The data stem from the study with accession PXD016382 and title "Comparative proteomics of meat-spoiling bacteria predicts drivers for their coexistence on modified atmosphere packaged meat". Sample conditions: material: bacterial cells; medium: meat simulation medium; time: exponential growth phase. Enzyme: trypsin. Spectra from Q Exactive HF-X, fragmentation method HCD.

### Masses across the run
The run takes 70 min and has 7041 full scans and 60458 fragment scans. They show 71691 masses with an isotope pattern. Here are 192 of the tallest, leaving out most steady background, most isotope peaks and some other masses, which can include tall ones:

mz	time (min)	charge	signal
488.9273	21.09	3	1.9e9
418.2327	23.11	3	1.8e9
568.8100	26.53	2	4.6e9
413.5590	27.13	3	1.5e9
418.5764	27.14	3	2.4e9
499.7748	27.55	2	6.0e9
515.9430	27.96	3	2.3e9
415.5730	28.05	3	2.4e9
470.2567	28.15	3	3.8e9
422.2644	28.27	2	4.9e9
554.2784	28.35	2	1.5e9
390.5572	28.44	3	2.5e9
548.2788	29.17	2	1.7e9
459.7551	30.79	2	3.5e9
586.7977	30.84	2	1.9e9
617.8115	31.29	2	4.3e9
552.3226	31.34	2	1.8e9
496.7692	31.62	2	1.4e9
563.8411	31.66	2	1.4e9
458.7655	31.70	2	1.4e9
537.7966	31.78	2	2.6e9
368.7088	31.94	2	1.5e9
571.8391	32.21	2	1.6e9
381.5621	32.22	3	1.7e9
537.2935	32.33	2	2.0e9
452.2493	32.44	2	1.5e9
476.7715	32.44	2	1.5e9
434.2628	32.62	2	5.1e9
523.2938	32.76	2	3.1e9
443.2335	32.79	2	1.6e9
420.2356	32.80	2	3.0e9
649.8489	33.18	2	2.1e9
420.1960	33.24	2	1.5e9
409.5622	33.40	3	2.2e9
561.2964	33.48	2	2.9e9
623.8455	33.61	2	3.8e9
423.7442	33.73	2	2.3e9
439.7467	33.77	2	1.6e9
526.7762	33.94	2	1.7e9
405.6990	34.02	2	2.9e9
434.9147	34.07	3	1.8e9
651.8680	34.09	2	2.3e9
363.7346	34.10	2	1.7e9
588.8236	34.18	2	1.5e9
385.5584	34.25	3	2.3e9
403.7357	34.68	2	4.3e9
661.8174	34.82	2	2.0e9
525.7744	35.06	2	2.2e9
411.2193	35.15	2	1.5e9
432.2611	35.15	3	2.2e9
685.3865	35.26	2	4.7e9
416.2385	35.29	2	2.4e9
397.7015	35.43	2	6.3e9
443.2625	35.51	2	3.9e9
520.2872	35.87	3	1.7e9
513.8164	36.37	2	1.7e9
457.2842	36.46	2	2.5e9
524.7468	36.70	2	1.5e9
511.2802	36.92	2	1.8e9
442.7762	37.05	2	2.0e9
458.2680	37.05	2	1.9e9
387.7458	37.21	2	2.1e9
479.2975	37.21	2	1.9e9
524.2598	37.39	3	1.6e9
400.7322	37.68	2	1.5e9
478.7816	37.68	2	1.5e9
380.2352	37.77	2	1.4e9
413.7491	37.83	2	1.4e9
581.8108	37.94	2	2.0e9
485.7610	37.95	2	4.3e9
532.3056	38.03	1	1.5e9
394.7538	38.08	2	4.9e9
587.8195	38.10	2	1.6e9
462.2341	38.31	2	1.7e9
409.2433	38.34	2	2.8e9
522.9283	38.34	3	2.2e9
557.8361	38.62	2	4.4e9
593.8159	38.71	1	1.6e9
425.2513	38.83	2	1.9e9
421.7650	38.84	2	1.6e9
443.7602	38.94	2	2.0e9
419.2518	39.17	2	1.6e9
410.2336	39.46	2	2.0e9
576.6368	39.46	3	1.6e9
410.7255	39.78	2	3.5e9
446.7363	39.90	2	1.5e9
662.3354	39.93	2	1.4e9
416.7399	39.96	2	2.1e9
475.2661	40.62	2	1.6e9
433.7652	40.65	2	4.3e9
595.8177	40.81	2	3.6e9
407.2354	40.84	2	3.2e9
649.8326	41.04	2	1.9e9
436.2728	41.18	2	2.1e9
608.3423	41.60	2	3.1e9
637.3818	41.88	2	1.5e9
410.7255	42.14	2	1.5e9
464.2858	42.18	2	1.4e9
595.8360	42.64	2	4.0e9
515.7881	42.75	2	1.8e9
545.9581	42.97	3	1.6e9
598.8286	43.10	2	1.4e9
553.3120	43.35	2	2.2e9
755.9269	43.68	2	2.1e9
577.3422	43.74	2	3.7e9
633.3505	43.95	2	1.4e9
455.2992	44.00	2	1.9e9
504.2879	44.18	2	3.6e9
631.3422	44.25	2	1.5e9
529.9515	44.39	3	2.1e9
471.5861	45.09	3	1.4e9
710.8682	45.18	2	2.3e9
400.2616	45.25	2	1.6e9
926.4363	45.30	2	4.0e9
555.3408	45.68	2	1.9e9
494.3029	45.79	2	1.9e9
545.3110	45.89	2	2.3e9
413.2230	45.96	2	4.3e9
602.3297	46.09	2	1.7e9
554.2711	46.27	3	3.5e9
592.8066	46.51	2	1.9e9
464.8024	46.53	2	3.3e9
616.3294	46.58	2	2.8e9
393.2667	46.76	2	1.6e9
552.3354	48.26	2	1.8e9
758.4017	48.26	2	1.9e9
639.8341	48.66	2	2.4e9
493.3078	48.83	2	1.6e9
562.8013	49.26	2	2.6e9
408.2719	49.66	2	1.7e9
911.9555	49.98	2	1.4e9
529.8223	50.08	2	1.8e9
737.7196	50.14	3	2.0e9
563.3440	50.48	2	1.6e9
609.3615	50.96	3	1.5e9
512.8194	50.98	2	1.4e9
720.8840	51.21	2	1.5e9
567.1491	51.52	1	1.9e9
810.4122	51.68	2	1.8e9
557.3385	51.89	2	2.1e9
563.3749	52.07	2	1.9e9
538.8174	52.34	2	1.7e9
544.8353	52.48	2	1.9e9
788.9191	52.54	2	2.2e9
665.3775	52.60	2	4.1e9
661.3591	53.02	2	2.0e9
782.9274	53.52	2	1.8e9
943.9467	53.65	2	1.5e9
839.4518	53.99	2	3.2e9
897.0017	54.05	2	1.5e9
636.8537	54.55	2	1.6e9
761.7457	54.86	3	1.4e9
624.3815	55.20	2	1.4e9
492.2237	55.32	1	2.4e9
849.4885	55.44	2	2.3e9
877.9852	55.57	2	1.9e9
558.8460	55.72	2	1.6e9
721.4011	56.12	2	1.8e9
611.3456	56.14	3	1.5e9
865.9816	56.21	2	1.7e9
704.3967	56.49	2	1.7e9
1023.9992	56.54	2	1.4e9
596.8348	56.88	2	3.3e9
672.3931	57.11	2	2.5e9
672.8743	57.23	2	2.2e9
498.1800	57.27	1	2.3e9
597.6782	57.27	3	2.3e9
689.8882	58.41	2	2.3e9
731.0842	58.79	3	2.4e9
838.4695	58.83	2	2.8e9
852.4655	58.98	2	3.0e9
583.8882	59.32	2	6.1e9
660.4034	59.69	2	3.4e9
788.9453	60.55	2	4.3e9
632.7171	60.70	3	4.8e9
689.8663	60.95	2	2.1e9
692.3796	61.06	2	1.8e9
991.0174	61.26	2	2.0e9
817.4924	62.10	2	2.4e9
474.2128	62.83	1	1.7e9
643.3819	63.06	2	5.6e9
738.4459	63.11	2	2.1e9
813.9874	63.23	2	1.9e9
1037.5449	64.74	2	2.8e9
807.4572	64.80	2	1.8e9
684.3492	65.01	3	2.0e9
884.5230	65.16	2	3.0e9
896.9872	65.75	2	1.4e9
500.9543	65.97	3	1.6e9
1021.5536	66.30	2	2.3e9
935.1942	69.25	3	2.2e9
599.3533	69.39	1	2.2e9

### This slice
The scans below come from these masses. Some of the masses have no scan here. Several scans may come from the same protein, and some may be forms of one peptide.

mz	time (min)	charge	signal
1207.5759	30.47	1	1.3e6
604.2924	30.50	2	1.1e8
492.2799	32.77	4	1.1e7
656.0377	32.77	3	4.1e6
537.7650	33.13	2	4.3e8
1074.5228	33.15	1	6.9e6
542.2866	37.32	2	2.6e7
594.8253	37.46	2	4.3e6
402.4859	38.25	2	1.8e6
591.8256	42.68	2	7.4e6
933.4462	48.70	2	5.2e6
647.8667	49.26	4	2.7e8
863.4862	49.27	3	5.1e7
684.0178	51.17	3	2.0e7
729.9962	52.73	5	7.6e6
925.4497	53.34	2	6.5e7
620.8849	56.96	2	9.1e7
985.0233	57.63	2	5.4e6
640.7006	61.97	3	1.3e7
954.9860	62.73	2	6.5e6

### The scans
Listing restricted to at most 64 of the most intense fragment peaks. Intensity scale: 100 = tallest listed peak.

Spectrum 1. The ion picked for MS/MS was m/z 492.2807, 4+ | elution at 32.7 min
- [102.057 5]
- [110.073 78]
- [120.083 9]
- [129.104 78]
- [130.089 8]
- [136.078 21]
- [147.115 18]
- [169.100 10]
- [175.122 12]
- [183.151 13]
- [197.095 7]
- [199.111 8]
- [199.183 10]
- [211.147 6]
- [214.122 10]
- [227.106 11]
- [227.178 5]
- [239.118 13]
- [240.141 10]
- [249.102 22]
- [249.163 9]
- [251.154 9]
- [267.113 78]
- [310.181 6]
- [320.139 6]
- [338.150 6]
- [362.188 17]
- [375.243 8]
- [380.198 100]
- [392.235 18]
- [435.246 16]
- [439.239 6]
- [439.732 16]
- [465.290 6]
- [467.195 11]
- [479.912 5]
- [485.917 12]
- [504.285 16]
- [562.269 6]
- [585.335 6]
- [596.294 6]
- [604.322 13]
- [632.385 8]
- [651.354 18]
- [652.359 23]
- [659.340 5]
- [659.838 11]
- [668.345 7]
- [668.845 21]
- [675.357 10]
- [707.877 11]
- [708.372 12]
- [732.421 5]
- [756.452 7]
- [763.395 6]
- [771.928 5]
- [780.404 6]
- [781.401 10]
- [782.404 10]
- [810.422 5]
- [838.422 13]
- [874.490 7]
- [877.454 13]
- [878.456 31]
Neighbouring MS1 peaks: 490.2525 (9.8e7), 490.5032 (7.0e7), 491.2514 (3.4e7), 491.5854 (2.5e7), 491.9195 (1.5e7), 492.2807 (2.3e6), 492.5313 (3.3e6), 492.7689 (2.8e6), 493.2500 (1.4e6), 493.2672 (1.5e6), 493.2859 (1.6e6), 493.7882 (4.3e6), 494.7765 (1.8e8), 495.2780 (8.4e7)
Call: VNPIKPSNELNQTEVKR
Assignment confidence: 90%
Peak identities:
102.057,immonium E
175.122,y1
197.095,b2-NH3
214.122,b2
632.385,y5
707.877,y12²⁺
708.372,y12²⁺ iso1
771.928,y13²⁺
874.490,y7
Probably mixed in: HEAEKPEFEISR [z=3] - b2 267.113, b3 338.150, y3 375.243, b4 467.195, y4 504.285, y5 651.354, y6 780.404, y7 877.454

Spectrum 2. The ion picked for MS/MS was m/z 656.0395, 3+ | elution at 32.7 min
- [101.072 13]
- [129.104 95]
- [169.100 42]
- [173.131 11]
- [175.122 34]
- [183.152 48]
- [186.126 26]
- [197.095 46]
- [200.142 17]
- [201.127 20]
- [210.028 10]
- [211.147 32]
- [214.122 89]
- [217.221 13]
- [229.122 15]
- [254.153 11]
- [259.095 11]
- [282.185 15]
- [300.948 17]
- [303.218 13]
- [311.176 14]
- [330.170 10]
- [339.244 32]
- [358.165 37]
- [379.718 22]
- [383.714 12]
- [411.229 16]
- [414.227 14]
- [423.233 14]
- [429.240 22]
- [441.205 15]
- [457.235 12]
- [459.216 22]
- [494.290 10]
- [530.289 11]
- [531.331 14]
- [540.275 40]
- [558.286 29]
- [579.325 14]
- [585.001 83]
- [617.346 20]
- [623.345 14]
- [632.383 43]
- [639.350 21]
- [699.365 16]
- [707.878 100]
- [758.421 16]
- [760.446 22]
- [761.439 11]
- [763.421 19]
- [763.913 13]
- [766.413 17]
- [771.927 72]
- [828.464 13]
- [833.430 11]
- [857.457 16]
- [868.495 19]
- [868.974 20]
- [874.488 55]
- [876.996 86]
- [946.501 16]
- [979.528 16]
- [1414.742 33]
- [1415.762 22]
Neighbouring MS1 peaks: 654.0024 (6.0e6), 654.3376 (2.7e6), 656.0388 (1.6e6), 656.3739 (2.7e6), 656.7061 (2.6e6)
The same neutral mass as scan 1, in a different charge state and at about the same time. Shared peaks include that scan's b2, y1, y5, y7, y12²⁺ and y13²⁺.
Call: VNPIKPSNELNQTEVKR
Assignment confidence: 99%
Peak identities:
101.072,immonium Q
175.122,y1
183.152,internal PI-CO
186.126,a2
197.095,b2-NH3
201.127,internal EV-CO
211.147,internal PI
214.122,b2
229.122,internal EV
303.218,y2
311.176,b3
330.170,internal TEV
339.244,internal PIK
494.290,y8²⁺
531.331,y4
585.001,y15³⁺
632.383,y5
699.365,y12-NH3²⁺
707.878,y12²⁺
760.446,y6
771.927,y13²⁺
828.464,y14²⁺
857.457,y7-NH3
874.488,y7
876.996,y15²⁺
979.528,b9
1414.742,y12

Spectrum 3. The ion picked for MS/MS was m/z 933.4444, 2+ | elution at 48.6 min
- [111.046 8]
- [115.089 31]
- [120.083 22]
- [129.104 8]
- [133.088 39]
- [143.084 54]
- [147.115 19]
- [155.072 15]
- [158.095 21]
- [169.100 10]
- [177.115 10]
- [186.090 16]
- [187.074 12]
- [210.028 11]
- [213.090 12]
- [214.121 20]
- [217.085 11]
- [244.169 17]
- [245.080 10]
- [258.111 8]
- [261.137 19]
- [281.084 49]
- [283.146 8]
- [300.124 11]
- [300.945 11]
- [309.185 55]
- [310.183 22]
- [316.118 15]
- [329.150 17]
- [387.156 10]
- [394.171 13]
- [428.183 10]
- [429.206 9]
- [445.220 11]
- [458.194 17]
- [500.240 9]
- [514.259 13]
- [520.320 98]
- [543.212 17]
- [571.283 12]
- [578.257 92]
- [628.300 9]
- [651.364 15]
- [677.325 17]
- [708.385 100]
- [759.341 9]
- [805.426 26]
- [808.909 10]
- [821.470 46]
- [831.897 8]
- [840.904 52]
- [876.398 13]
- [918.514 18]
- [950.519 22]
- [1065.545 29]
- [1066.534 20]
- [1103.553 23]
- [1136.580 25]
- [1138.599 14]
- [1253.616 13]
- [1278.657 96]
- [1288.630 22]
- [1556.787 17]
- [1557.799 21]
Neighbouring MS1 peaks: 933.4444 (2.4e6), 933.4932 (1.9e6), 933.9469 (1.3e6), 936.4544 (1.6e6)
Call: NAPDSQDGYIKVPSIM(ox)D
Assignment confidence: 99%
Peak identities:
158.095,a2
186.090,b2
217.085,y2-CH4SO
281.084,y2
283.146,b3
300.124,internal PDS
394.171,y3
428.183,internal PDSQ
445.220,internal PSIM(ox)
514.259,y5-CH4SO
543.212,internal PDSQD
578.257,y5
677.325,y6
805.426,y7
808.909,y15-CH4SO²⁺
831.897,y15-H2O²⁺
840.904,y15²⁺
918.514,y8
1138.599,y10
1253.616,y11
1288.630,b12

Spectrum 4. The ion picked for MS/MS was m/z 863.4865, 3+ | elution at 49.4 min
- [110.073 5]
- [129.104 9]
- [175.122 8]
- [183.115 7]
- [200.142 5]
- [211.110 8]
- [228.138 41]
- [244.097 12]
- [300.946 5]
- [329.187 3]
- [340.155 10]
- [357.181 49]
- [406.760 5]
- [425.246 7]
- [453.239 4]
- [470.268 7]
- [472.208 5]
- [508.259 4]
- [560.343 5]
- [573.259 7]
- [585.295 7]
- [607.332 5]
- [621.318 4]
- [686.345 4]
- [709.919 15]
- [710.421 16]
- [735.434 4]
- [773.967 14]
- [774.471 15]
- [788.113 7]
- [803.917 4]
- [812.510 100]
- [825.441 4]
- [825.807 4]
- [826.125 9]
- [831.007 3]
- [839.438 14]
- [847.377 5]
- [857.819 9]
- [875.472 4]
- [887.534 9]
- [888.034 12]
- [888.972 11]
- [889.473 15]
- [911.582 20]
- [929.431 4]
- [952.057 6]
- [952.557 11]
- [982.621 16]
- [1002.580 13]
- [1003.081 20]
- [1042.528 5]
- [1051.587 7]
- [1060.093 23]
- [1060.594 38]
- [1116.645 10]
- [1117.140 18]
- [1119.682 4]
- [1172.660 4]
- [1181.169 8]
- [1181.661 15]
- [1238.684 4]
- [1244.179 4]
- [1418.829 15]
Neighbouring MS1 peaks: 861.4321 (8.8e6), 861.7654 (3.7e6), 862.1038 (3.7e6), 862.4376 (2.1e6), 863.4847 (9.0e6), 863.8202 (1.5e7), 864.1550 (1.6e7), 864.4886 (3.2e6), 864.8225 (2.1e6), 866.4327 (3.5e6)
Call: LNELDTENIKPTTHAVPLTNVLR
Assignment confidence: 99%
Peak identities:
110.073,immonium H
175.122,y1
200.142,a2
211.110,b2-NH3
228.138,b2
244.097,internal NE
329.187,a3
340.155,b3-NH3
357.181,b3
406.760,y7²⁺
453.239,b4-NH3
470.268,b4
472.208,internal NELD
508.259,internal PTTHA
560.343,y10²⁺
585.295,b5
607.332,internal PTTHAV
686.345,b6
709.919,y13²⁺
710.421,y13²⁺ iso1
773.967,y14²⁺
774.471,y14²⁺ iso1
803.917,b14²⁺
812.510,y7
839.438,b15²⁺
887.534,y16²⁺
888.034,y16²⁺ iso1
888.972,b16²⁺
889.473,b16²⁺ iso1
911.582,y8
929.431,b8
952.057,y17²⁺
952.557,y17²⁺ iso1
982.621,y9
1002.580,y18²⁺
1003.081,y18²⁺ iso1
1042.528,b9
1051.587,y19-NH3²⁺
1060.093,y19²⁺
1060.594,y19²⁺ iso1
1116.645,y20²⁺
1117.140,y20²⁺ iso1
1119.682,y10
1181.169,y21²⁺
1181.661,y21²⁺ iso1
1418.829,y13

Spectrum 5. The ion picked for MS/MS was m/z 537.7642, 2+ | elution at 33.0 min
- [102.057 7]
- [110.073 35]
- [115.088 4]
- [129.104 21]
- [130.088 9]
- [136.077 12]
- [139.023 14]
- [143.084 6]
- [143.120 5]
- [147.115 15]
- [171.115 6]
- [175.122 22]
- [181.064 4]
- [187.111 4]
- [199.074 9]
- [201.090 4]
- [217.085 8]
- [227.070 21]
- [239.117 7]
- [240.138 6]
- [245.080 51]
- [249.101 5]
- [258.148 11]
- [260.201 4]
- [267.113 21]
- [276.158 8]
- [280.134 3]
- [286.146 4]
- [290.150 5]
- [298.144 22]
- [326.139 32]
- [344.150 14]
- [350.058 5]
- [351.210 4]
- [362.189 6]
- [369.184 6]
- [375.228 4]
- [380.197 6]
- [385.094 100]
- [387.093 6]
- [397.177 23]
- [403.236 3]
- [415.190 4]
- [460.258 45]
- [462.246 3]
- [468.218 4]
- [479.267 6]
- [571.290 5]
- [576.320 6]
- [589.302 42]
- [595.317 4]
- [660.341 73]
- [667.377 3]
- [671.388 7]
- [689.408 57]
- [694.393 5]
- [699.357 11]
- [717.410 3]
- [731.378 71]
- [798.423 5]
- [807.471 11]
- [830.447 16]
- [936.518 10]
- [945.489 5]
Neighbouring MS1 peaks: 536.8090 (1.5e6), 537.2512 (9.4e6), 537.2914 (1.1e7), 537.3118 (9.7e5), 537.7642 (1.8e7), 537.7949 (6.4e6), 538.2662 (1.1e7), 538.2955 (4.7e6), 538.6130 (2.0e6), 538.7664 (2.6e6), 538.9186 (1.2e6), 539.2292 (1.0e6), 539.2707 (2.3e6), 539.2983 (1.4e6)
Call: EDVAAEGLDR
Assignment confidence: 99%
Peak identities:
102.057,a1
115.088,internal AA-CO
143.084,internal AA
143.120,internal VA-CO
171.115,internal VA
175.122,y1
201.090,internal AE
217.085,a2
227.070,b2-H2O
245.080,b2
286.146,y5-H2O²⁺
290.150,y2
326.139,b3-H2O
344.150,b3
397.177,b4-H2O
403.236,y3
415.190,b4
460.258,y4
468.218,b5-H2O
571.290,y5-H2O
589.302,y5
660.341,y6
731.378,y7
830.447,y8
Probably mixed in: HEIVGYVEK [z=2] - y1 147.115, b2 267.113, y2 276.158, y3 375.228, b3 380.197, b4 479.267, y5 595.317, b6 699.357, b7 798.423, y7 807.471, y8 936.518

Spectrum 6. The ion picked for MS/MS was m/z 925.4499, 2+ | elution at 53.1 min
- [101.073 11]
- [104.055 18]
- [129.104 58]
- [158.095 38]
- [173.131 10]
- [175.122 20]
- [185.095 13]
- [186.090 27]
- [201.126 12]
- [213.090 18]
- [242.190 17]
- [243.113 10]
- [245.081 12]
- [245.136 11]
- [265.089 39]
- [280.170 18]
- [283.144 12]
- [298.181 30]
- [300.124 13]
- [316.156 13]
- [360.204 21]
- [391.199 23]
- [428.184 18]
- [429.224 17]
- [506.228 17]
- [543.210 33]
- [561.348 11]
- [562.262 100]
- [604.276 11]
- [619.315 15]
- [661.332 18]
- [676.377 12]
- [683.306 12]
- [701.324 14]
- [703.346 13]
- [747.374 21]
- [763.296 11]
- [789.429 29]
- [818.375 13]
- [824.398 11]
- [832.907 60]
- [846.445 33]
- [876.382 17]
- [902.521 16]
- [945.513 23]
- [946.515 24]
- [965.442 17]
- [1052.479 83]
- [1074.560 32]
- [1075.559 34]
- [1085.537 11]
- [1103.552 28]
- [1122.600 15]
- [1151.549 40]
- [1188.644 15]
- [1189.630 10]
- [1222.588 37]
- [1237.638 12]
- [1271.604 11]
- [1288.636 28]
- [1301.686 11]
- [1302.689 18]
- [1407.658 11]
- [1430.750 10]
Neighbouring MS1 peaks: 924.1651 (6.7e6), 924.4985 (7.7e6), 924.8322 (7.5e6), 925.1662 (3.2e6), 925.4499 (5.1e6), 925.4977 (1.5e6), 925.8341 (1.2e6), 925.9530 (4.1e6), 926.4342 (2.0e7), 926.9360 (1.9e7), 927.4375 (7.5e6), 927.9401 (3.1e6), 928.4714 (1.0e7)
Relative to scan 3, this peptide measures about 15.99 Da lighter. Recurring here: that scan's b2, b3 and b12. Moved by the same mass: that scan's y2 to 265.089, y5 to 562.262, y6 to 661.332, y7 to 789.429, y8 to 902.521.
Call: NAPDSQDGYIKVPSIMD
Assignment confidence: 99%
Peak identities:
101.073,immonium Q
104.055,immonium M
158.095,a2
186.090,b2
265.089,y2
280.170,internal PSI-H2O
283.144,b3
298.181,internal PSI
300.124,internal PDS
428.184,internal PDSQ
429.224,internal PSIM
543.210,internal PDSQD
562.262,y5
619.315,y11²⁺
661.332,y6
789.429,y7
824.398,y15-NH3²⁺
832.907,y15²⁺
902.521,y8
1122.600,y10
1237.638,y11
1271.604,b12-NH3
1288.636,b12
Probably mixed in: SLDEGQAVSFDVEDGQR [z=2] - y1 175.122, b2 201.126, b3 316.156, y3 360.204, y5 604.276, b7 701.324, y6 703.346, y7 818.375, y8 965.442, y9 1052.479, y10 1151.549, y11 1222.588

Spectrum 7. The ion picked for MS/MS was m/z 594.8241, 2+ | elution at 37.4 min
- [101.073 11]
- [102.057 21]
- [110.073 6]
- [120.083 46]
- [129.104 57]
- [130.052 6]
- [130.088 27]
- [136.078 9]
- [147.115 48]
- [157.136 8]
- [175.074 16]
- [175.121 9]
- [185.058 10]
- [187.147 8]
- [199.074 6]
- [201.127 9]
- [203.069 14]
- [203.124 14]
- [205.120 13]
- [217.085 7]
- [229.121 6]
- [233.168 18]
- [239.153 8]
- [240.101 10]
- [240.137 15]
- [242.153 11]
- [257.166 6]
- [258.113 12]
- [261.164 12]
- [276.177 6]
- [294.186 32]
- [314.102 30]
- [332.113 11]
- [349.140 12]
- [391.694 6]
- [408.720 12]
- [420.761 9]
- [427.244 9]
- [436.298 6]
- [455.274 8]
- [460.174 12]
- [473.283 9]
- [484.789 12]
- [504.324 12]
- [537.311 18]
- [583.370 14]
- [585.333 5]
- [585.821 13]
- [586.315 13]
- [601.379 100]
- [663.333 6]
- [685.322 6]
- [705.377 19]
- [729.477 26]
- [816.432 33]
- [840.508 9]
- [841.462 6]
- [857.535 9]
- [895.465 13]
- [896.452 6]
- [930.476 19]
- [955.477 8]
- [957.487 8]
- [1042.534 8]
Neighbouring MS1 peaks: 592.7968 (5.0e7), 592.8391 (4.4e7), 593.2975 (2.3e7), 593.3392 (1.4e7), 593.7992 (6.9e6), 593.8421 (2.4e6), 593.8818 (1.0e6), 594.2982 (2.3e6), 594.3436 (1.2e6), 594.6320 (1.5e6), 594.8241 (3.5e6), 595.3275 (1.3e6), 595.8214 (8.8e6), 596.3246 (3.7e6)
Call: none found

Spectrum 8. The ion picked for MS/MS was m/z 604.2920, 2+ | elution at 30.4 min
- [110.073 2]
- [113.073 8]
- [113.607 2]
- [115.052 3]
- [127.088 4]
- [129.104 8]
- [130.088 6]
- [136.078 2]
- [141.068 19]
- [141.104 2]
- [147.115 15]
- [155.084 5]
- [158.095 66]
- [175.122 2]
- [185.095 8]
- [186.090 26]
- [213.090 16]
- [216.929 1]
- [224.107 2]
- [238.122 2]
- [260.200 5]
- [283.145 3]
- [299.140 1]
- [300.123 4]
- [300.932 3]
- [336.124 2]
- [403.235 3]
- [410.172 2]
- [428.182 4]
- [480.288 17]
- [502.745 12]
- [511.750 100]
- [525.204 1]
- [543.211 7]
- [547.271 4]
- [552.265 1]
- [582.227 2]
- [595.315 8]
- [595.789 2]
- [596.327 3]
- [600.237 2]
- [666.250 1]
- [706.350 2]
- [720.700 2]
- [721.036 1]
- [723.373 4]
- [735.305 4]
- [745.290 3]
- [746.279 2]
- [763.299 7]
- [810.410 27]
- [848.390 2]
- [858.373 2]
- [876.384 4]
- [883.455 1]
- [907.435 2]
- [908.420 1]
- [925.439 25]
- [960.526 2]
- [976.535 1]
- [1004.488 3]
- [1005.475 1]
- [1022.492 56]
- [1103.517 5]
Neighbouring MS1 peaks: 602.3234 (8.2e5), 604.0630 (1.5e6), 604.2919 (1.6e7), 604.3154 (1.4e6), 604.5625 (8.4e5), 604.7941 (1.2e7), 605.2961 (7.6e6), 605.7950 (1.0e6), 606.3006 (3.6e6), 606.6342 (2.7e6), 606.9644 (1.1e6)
Relative to scan 6, the neutral mass is about 642.32 Da lighter. Shared peaks include scan 6's b2 and b3. Moved by the same mass, divided by the ion's charge: scan 6's y7 to 147.115 (y1 here), y8 to 260.200 (y2 here), y10 to 480.288 (y4 here), y11 to 595.315 (y5 here), y15²⁺ to 511.750 (y9²⁺ here).
Call: NAPDSQDGYIK
Assignment confidence: 99%
Peak identities:
129.104,y1-H2O
130.088,y1-NH3
136.078,immonium Y
147.115,y1
158.095,a2
185.095,internal PD-CO
186.090,b2
213.090,internal PD
260.200,y2
283.145,b3
300.123,internal PDS
336.124,internal DGY
428.182,internal PDSQ
480.288,y4
502.745,y9-H2O²⁺
511.750,y9²⁺
543.211,internal PDSQD
547.271,y10²⁺
595.315,y5
600.237,internal PDSQDG
706.350,y6-NH3
723.373,y6
810.410,y7
907.435,y8-H2O
908.420,y8-NH3
925.439,y8
1004.488,y9-H2O
1005.475,y9-NH3
1022.492,y9

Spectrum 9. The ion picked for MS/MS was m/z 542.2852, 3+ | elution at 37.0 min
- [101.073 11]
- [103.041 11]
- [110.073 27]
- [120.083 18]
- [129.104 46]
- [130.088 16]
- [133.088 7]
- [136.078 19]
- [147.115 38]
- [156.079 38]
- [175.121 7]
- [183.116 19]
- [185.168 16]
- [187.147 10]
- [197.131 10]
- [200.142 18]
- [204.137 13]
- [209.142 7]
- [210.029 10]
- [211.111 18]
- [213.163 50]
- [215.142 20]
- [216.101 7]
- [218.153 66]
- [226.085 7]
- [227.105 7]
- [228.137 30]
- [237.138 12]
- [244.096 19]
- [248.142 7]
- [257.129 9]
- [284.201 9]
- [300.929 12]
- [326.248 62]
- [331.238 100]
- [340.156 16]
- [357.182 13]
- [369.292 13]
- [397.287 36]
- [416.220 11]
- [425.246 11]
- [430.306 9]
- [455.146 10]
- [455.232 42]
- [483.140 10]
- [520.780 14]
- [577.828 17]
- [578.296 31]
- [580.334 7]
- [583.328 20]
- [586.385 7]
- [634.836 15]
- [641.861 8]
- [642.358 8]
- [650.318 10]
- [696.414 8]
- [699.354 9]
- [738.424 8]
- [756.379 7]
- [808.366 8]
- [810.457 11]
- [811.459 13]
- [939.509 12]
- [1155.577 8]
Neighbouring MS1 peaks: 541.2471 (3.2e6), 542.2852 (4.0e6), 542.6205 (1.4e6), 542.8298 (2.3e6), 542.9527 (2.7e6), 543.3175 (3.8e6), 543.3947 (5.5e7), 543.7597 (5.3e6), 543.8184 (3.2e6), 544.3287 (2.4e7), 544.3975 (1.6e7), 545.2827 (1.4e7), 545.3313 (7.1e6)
Relative to scan 4, this peptide measures about 963.60 Da lighter. Recurring here: that scan's b2 and b3. Shifted by that mass, divided by the ion's charge: scan 4's y10 to 156.079 (y1 here), y13 to 455.232 (y4 here), y18²⁺ to 520.780 (y9²⁺ here), y19²⁺ to 578.296 (y10²⁺ here), y20²⁺ to 634.836 (y11²⁺ here).
Call: LNELDTENIKPTTH
Assignment confidence: 99%
Peak identities:
110.073,immonium H
156.079,y1
200.142,a2
211.111,b2-NH3
228.137,b2
257.129,y2
340.156,b3-NH3
357.182,b3
455.232,y4
520.780,y9²⁺
578.296,y10²⁺
583.328,y5
634.836,y11²⁺
696.414,y6
699.354,y12²⁺
756.379,y13²⁺
810.457,y7
939.509,y8
1155.577,y10

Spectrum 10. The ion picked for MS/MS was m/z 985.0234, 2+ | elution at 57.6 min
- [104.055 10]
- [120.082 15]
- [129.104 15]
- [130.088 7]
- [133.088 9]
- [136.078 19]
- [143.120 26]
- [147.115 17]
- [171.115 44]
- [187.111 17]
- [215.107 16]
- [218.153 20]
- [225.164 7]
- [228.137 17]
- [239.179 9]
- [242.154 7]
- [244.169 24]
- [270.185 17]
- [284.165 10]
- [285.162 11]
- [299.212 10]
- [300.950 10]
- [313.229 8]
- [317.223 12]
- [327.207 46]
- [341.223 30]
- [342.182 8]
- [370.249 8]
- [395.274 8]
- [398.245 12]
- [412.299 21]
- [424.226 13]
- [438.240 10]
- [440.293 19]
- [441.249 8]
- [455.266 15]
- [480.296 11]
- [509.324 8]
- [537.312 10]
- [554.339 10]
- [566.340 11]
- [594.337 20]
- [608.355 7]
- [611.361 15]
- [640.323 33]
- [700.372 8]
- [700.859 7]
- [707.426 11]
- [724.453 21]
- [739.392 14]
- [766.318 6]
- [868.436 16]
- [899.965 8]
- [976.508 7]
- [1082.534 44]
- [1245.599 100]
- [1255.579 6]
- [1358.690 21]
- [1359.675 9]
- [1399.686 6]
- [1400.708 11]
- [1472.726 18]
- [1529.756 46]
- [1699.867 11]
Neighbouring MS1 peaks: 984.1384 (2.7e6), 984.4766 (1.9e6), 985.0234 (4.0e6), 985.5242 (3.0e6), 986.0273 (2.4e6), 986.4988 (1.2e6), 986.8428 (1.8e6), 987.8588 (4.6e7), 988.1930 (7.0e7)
Call: AVVGLGNIYVDEVC(cam)YVAK
Assignment confidence: 99%
Peak identities:
129.104,y1-H2O
130.088,y1-NH3
136.078,immonium Y
143.120,a2
147.115,y1
171.115,b2
187.111,internal VD-CO
215.107,internal VD
218.153,y2
228.137,internal NI
270.185,b3
285.162,internal LGN
299.212,y3-H2O
317.223,y3
327.207,b4
342.182,internal GLGN
398.245,internal LGNI
412.299,a5
440.293,b5
594.337,b7-NH3
611.361,b7
640.323,y5
707.426,b8-NH3
724.453,b8
739.392,y6
868.436,y7
899.965,y16²⁺
976.508,p-NH3²⁺
1082.534,y9
1245.599,y10
1358.690,y11
1472.726,y12
1529.756,y13
1699.867,y15

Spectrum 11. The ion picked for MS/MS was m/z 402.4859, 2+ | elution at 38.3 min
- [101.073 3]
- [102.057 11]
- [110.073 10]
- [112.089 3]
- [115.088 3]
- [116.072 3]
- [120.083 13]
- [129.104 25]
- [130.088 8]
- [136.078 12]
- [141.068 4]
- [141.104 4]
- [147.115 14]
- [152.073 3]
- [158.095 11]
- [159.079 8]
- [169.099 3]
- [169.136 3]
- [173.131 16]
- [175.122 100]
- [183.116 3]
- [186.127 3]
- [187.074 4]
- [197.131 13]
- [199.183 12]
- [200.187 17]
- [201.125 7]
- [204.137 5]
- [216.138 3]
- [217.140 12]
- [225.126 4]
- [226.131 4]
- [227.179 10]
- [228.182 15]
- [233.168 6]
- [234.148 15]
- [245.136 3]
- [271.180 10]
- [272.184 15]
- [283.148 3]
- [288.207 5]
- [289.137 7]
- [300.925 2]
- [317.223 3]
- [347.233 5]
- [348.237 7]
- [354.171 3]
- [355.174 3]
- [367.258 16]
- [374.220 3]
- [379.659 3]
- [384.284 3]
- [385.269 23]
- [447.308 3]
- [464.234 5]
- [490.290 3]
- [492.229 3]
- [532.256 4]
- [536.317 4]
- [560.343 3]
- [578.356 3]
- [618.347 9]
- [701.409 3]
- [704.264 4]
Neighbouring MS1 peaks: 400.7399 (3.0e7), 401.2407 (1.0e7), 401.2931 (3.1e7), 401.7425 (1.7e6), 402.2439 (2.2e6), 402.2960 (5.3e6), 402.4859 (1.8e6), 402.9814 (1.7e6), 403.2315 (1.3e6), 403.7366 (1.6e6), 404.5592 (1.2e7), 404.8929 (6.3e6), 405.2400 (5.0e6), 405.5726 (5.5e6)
Call: no peptide assigned

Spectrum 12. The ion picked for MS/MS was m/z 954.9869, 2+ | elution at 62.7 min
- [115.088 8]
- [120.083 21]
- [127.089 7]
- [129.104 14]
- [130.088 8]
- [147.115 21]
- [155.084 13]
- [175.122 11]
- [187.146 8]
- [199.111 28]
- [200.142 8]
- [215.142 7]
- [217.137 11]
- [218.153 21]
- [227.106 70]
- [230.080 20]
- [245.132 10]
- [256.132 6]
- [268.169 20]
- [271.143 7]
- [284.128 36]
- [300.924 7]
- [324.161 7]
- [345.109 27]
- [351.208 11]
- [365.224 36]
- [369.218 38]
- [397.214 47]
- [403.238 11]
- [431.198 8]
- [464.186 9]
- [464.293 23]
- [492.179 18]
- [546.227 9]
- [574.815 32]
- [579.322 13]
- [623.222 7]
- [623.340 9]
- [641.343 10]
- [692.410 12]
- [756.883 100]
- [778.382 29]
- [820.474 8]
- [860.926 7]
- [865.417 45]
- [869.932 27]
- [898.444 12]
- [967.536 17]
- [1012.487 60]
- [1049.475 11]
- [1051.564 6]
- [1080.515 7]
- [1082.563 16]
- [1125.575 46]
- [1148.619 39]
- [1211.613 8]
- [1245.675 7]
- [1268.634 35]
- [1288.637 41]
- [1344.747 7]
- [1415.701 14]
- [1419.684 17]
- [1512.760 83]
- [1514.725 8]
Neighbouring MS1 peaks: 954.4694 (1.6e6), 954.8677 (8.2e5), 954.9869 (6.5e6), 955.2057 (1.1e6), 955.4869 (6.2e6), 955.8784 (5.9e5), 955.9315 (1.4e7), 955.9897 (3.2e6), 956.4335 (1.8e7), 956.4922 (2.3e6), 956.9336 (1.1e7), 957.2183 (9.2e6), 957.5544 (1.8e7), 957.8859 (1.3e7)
Call: LGPEPFGEDFQLDVFAK
Assignment confidence: 99%
Peak identities:
120.083,immonium F
127.089,internal GP-CO
129.104,y1-H2O
130.088,y1-NH3
147.115,y1
155.084,internal GP
199.111,internal PE-CO
200.142,y2-H2O
217.137,internal PF-CO
218.153,y2
227.106,internal PE
245.132,internal PF
268.169,b3
284.128,internal GPE
324.161,internal PEP
365.224,y3
369.218,a4
397.214,b4
431.198,internal EPFG
464.293,y4
546.227,internal PFGED
579.322,y5
641.343,b6
692.410,y6
756.883,y13²⁺
820.474,y7
860.926,y15-H2O²⁺
869.932,y15²⁺
898.444,y16²⁺
967.536,y8
1082.563,y9
1211.613,y10
1268.634,y11
1415.701,y12
1512.760,y13
Probably mixed in: NDDFMYLFSPYDVER [z=2] - y1 175.122, b2 230.080, b3 345.109, y3 403.238, b4 492.179, b5 623.222, y6 778.382, y7 865.417, y8 1012.487, y9 1125.575, y10 1288.637, y11 1419.684

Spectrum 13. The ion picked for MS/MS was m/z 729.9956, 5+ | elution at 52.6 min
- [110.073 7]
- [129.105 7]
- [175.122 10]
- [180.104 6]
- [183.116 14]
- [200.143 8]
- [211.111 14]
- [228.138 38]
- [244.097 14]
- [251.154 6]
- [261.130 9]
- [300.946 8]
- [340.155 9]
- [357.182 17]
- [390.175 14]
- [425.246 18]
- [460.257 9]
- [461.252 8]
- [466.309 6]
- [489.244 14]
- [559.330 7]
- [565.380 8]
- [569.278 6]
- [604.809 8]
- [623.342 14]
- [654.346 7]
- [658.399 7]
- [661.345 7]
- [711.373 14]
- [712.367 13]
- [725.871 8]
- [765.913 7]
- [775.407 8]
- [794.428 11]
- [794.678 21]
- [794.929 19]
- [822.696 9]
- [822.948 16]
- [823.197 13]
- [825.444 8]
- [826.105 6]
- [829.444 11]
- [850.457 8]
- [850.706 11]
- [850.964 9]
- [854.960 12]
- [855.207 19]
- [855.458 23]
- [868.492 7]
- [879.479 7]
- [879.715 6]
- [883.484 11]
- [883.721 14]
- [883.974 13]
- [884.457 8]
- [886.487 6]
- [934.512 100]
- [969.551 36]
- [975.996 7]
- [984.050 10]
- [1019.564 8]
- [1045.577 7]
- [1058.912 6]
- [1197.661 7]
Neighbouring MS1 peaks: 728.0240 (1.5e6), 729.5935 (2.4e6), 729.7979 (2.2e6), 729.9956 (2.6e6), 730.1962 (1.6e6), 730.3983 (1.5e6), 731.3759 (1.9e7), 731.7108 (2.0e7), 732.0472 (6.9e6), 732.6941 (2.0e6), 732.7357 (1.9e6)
Call: LNELDTENIKPTTHAVPLTNVLREDVAAEGLDR as its M+2 isotope
Assignment confidence: 80%
Alternative assignments: LNELDTEN(deam)IKPTTHAVPLTNVLREDVAAEGLDR as its M+1 isotope (confidence 10%)
Peak identities, assuming the first:
110.073,immonium H
175.122,y1
200.143,a2
211.111,b2-NH3
228.138,b2
340.155,b3-NH3
357.182,b3
460.257,y4
623.342,y17³⁺
825.444,y23³⁺
829.444,y15²⁺
934.512,y17²⁺
984.050,y18²⁺
1019.564,y19²⁺
1058.912,y29³⁺

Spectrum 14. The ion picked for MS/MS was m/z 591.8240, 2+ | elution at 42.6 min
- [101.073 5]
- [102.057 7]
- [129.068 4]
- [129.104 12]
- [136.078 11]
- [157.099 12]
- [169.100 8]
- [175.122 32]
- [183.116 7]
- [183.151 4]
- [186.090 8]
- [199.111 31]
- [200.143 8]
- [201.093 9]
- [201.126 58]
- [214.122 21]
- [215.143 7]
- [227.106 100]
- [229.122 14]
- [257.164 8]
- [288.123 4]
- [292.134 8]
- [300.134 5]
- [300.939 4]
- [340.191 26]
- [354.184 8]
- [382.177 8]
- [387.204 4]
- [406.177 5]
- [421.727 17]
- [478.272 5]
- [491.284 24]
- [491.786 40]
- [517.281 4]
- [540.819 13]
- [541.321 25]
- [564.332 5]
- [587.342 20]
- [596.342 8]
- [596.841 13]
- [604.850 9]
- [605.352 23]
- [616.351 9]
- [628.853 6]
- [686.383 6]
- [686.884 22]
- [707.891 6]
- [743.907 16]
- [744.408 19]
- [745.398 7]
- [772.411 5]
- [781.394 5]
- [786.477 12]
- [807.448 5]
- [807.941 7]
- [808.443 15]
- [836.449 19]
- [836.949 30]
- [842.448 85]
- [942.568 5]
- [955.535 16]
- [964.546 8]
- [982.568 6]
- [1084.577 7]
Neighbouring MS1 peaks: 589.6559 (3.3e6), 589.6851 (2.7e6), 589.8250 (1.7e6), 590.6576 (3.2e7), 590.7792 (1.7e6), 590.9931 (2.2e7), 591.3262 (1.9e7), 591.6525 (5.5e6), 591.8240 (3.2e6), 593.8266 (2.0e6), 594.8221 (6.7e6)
Call: PELPEVENVR as its M+1 isotope
Assignment confidence: 99%
Peak identities:
102.057,immonium E
175.122,y1
199.111,a2
227.106,b2
257.164,y2-NH3
340.191,b3
421.727,y7²⁺
478.272,y8²⁺
517.281,y4
616.351,y5
745.398,y6
842.448,y7
955.535,y8
1084.577,y9

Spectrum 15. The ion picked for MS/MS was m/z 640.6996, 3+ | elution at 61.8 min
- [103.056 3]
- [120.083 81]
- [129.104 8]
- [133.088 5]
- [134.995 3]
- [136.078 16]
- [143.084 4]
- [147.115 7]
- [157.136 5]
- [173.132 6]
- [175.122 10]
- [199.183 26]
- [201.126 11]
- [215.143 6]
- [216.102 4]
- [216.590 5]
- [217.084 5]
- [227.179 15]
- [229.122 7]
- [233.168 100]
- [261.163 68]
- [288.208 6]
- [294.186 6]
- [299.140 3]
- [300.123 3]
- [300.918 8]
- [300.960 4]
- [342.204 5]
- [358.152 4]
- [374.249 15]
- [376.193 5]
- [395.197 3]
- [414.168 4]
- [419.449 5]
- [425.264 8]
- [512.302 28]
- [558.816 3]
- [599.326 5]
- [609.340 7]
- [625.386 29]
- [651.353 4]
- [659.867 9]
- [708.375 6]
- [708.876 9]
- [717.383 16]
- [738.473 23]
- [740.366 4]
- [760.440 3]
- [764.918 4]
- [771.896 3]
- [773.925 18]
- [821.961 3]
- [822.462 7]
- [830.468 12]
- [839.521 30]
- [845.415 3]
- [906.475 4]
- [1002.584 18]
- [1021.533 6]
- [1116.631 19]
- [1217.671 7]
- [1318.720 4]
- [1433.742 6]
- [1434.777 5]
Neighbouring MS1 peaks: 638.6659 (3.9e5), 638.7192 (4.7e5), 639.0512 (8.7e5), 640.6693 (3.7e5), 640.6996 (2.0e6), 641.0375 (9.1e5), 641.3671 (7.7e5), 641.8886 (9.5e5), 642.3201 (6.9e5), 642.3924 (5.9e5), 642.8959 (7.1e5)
Call: FLLLDTTNYTILSHLR
Assignment confidence: 99%
Peak identities:
120.083,immonium F
136.078,immonium Y
173.132,internal LS-CO
175.122,y1
199.183,internal LL-CO
201.126,internal LS
215.143,internal TI
216.102,internal TN
217.084,internal DT
227.179,internal LL
229.122,internal LD
233.168,a2
261.163,b2
288.208,y2
342.204,internal LLD
374.249,b3
425.264,y3
512.302,y4
558.816,y9²⁺
609.340,y10²⁺
625.386,y5
651.353,y11-NH3²⁺
659.867,y11²⁺
708.375,y12-H2O²⁺
708.876,y12-NH3²⁺
717.383,y12²⁺
738.473,y6
764.918,y13-H2O²⁺
773.925,y13²⁺
821.961,y14-NH3²⁺
830.468,y14²⁺
839.521,y7
1002.584,y8
1116.631,y9
1217.671,y10
1318.720,y11
1433.742,y12

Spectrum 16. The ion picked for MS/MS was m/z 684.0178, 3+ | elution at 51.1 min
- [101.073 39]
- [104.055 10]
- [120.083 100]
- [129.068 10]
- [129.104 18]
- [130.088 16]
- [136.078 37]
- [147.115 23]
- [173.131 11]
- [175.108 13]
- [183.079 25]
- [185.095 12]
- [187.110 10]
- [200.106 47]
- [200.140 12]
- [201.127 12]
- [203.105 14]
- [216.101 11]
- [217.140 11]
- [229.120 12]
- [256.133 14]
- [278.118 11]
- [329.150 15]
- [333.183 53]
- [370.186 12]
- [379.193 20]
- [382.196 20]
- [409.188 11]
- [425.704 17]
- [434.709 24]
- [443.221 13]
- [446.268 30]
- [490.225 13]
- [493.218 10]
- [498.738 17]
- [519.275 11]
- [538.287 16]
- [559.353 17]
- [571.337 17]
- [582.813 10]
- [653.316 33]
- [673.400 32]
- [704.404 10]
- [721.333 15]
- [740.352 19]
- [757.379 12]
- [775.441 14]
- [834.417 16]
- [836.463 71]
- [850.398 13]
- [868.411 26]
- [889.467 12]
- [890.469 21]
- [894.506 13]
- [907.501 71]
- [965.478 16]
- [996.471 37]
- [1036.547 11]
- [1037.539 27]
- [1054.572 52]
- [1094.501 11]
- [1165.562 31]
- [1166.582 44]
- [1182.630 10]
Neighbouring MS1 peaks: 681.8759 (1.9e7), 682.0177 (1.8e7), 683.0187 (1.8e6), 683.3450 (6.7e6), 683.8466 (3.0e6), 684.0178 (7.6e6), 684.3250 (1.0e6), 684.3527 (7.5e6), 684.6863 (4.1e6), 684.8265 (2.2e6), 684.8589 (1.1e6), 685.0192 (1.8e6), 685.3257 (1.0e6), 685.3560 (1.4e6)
Call: MIHGVDSQQFAYNLIGEK
Assignment confidence: 99%
Peak identities:
101.073,immonium Q
104.055,immonium M
120.083,immonium F
129.104,y1-H2O
130.088,y1-NH3
136.078,immonium Y
147.115,y1
216.101,internal SQ
217.140,a2
278.118,internal YN
333.183,y3
382.196,b3
409.188,internal HGVD
425.704,b8-H2O²⁺
434.709,b8²⁺
446.268,y4
490.225,b9-NH3²⁺
498.738,b9²⁺
519.275,y9-NH3²⁺
538.287,b5
559.353,y5
582.813,y10-H2O²⁺
653.316,b6
673.400,y6
740.352,b7
836.463,y7
850.398,b8-H2O
868.411,b8
890.469,y8-NH3
907.501,y8
996.471,b9
1037.539,y9-NH3
1054.572,y9
1182.630,y10

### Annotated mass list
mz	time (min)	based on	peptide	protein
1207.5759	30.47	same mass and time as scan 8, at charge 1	NAPDSQDGYIK	gatC
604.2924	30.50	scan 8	NAPDSQDGYIK	gatC
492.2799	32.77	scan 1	VNPIKPSNELNQTEVKR	mutM
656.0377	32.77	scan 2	VNPIKPSNELNQTEVKR	mutM
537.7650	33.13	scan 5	EDVAAEGLDR	gatC
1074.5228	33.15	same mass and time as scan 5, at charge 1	EDVAAEGLDR	gatC
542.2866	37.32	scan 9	LNELDTENIKPTTH	gatC
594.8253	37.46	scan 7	not assigned	-
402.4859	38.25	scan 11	not assigned	-
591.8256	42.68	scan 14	PELPEVENVR as its M+1 isotope	mutM
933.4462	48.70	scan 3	NAPDSQDGYIKVPSIM(ox)D	gatC
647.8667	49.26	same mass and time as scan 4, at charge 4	LNELDTENIKPTTHAVPLTNVLR	gatC
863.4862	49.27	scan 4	LNELDTENIKPTTHAVPLTNVLR	gatC
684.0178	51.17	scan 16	MIHGVDSQQFAYNLIGEK	mutM
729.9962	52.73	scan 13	LNELDTENIKPTTHAVPLTNVLREDVAAEGLDR as its M+2 isotope (uncertain)	gatC
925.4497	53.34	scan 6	NAPDSQDGYIKVPSIMD	gatC
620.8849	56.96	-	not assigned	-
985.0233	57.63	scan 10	AVVGLGNIYVDEVC(cam)YVAK	mutM
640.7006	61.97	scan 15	FLLLDTTNYTILSHLR	mutM
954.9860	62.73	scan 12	LGPEPFGEDFQLDVFAK	mutM

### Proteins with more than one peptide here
- Scans 1, 2, 10, 12, 14, 15 and 16: 6 peptides of Formamidopyrimidine-DNA glycosylase (mutM, A0A1D2JZZ8). These scans cover residues 2-11, 33-50, 60-75, 133-149 and 167-201 of its 277 residues.
- Scans 3, 4, 5, 6, 8, 9 and 13: 6 peptides of Aspartyl/glutamyl-tRNA(Asn/Gln) amidotransferase subunit C (gatC, A0A1D2KBY5). These scans cover residues 42-74 and 80-96 of its 96 residues.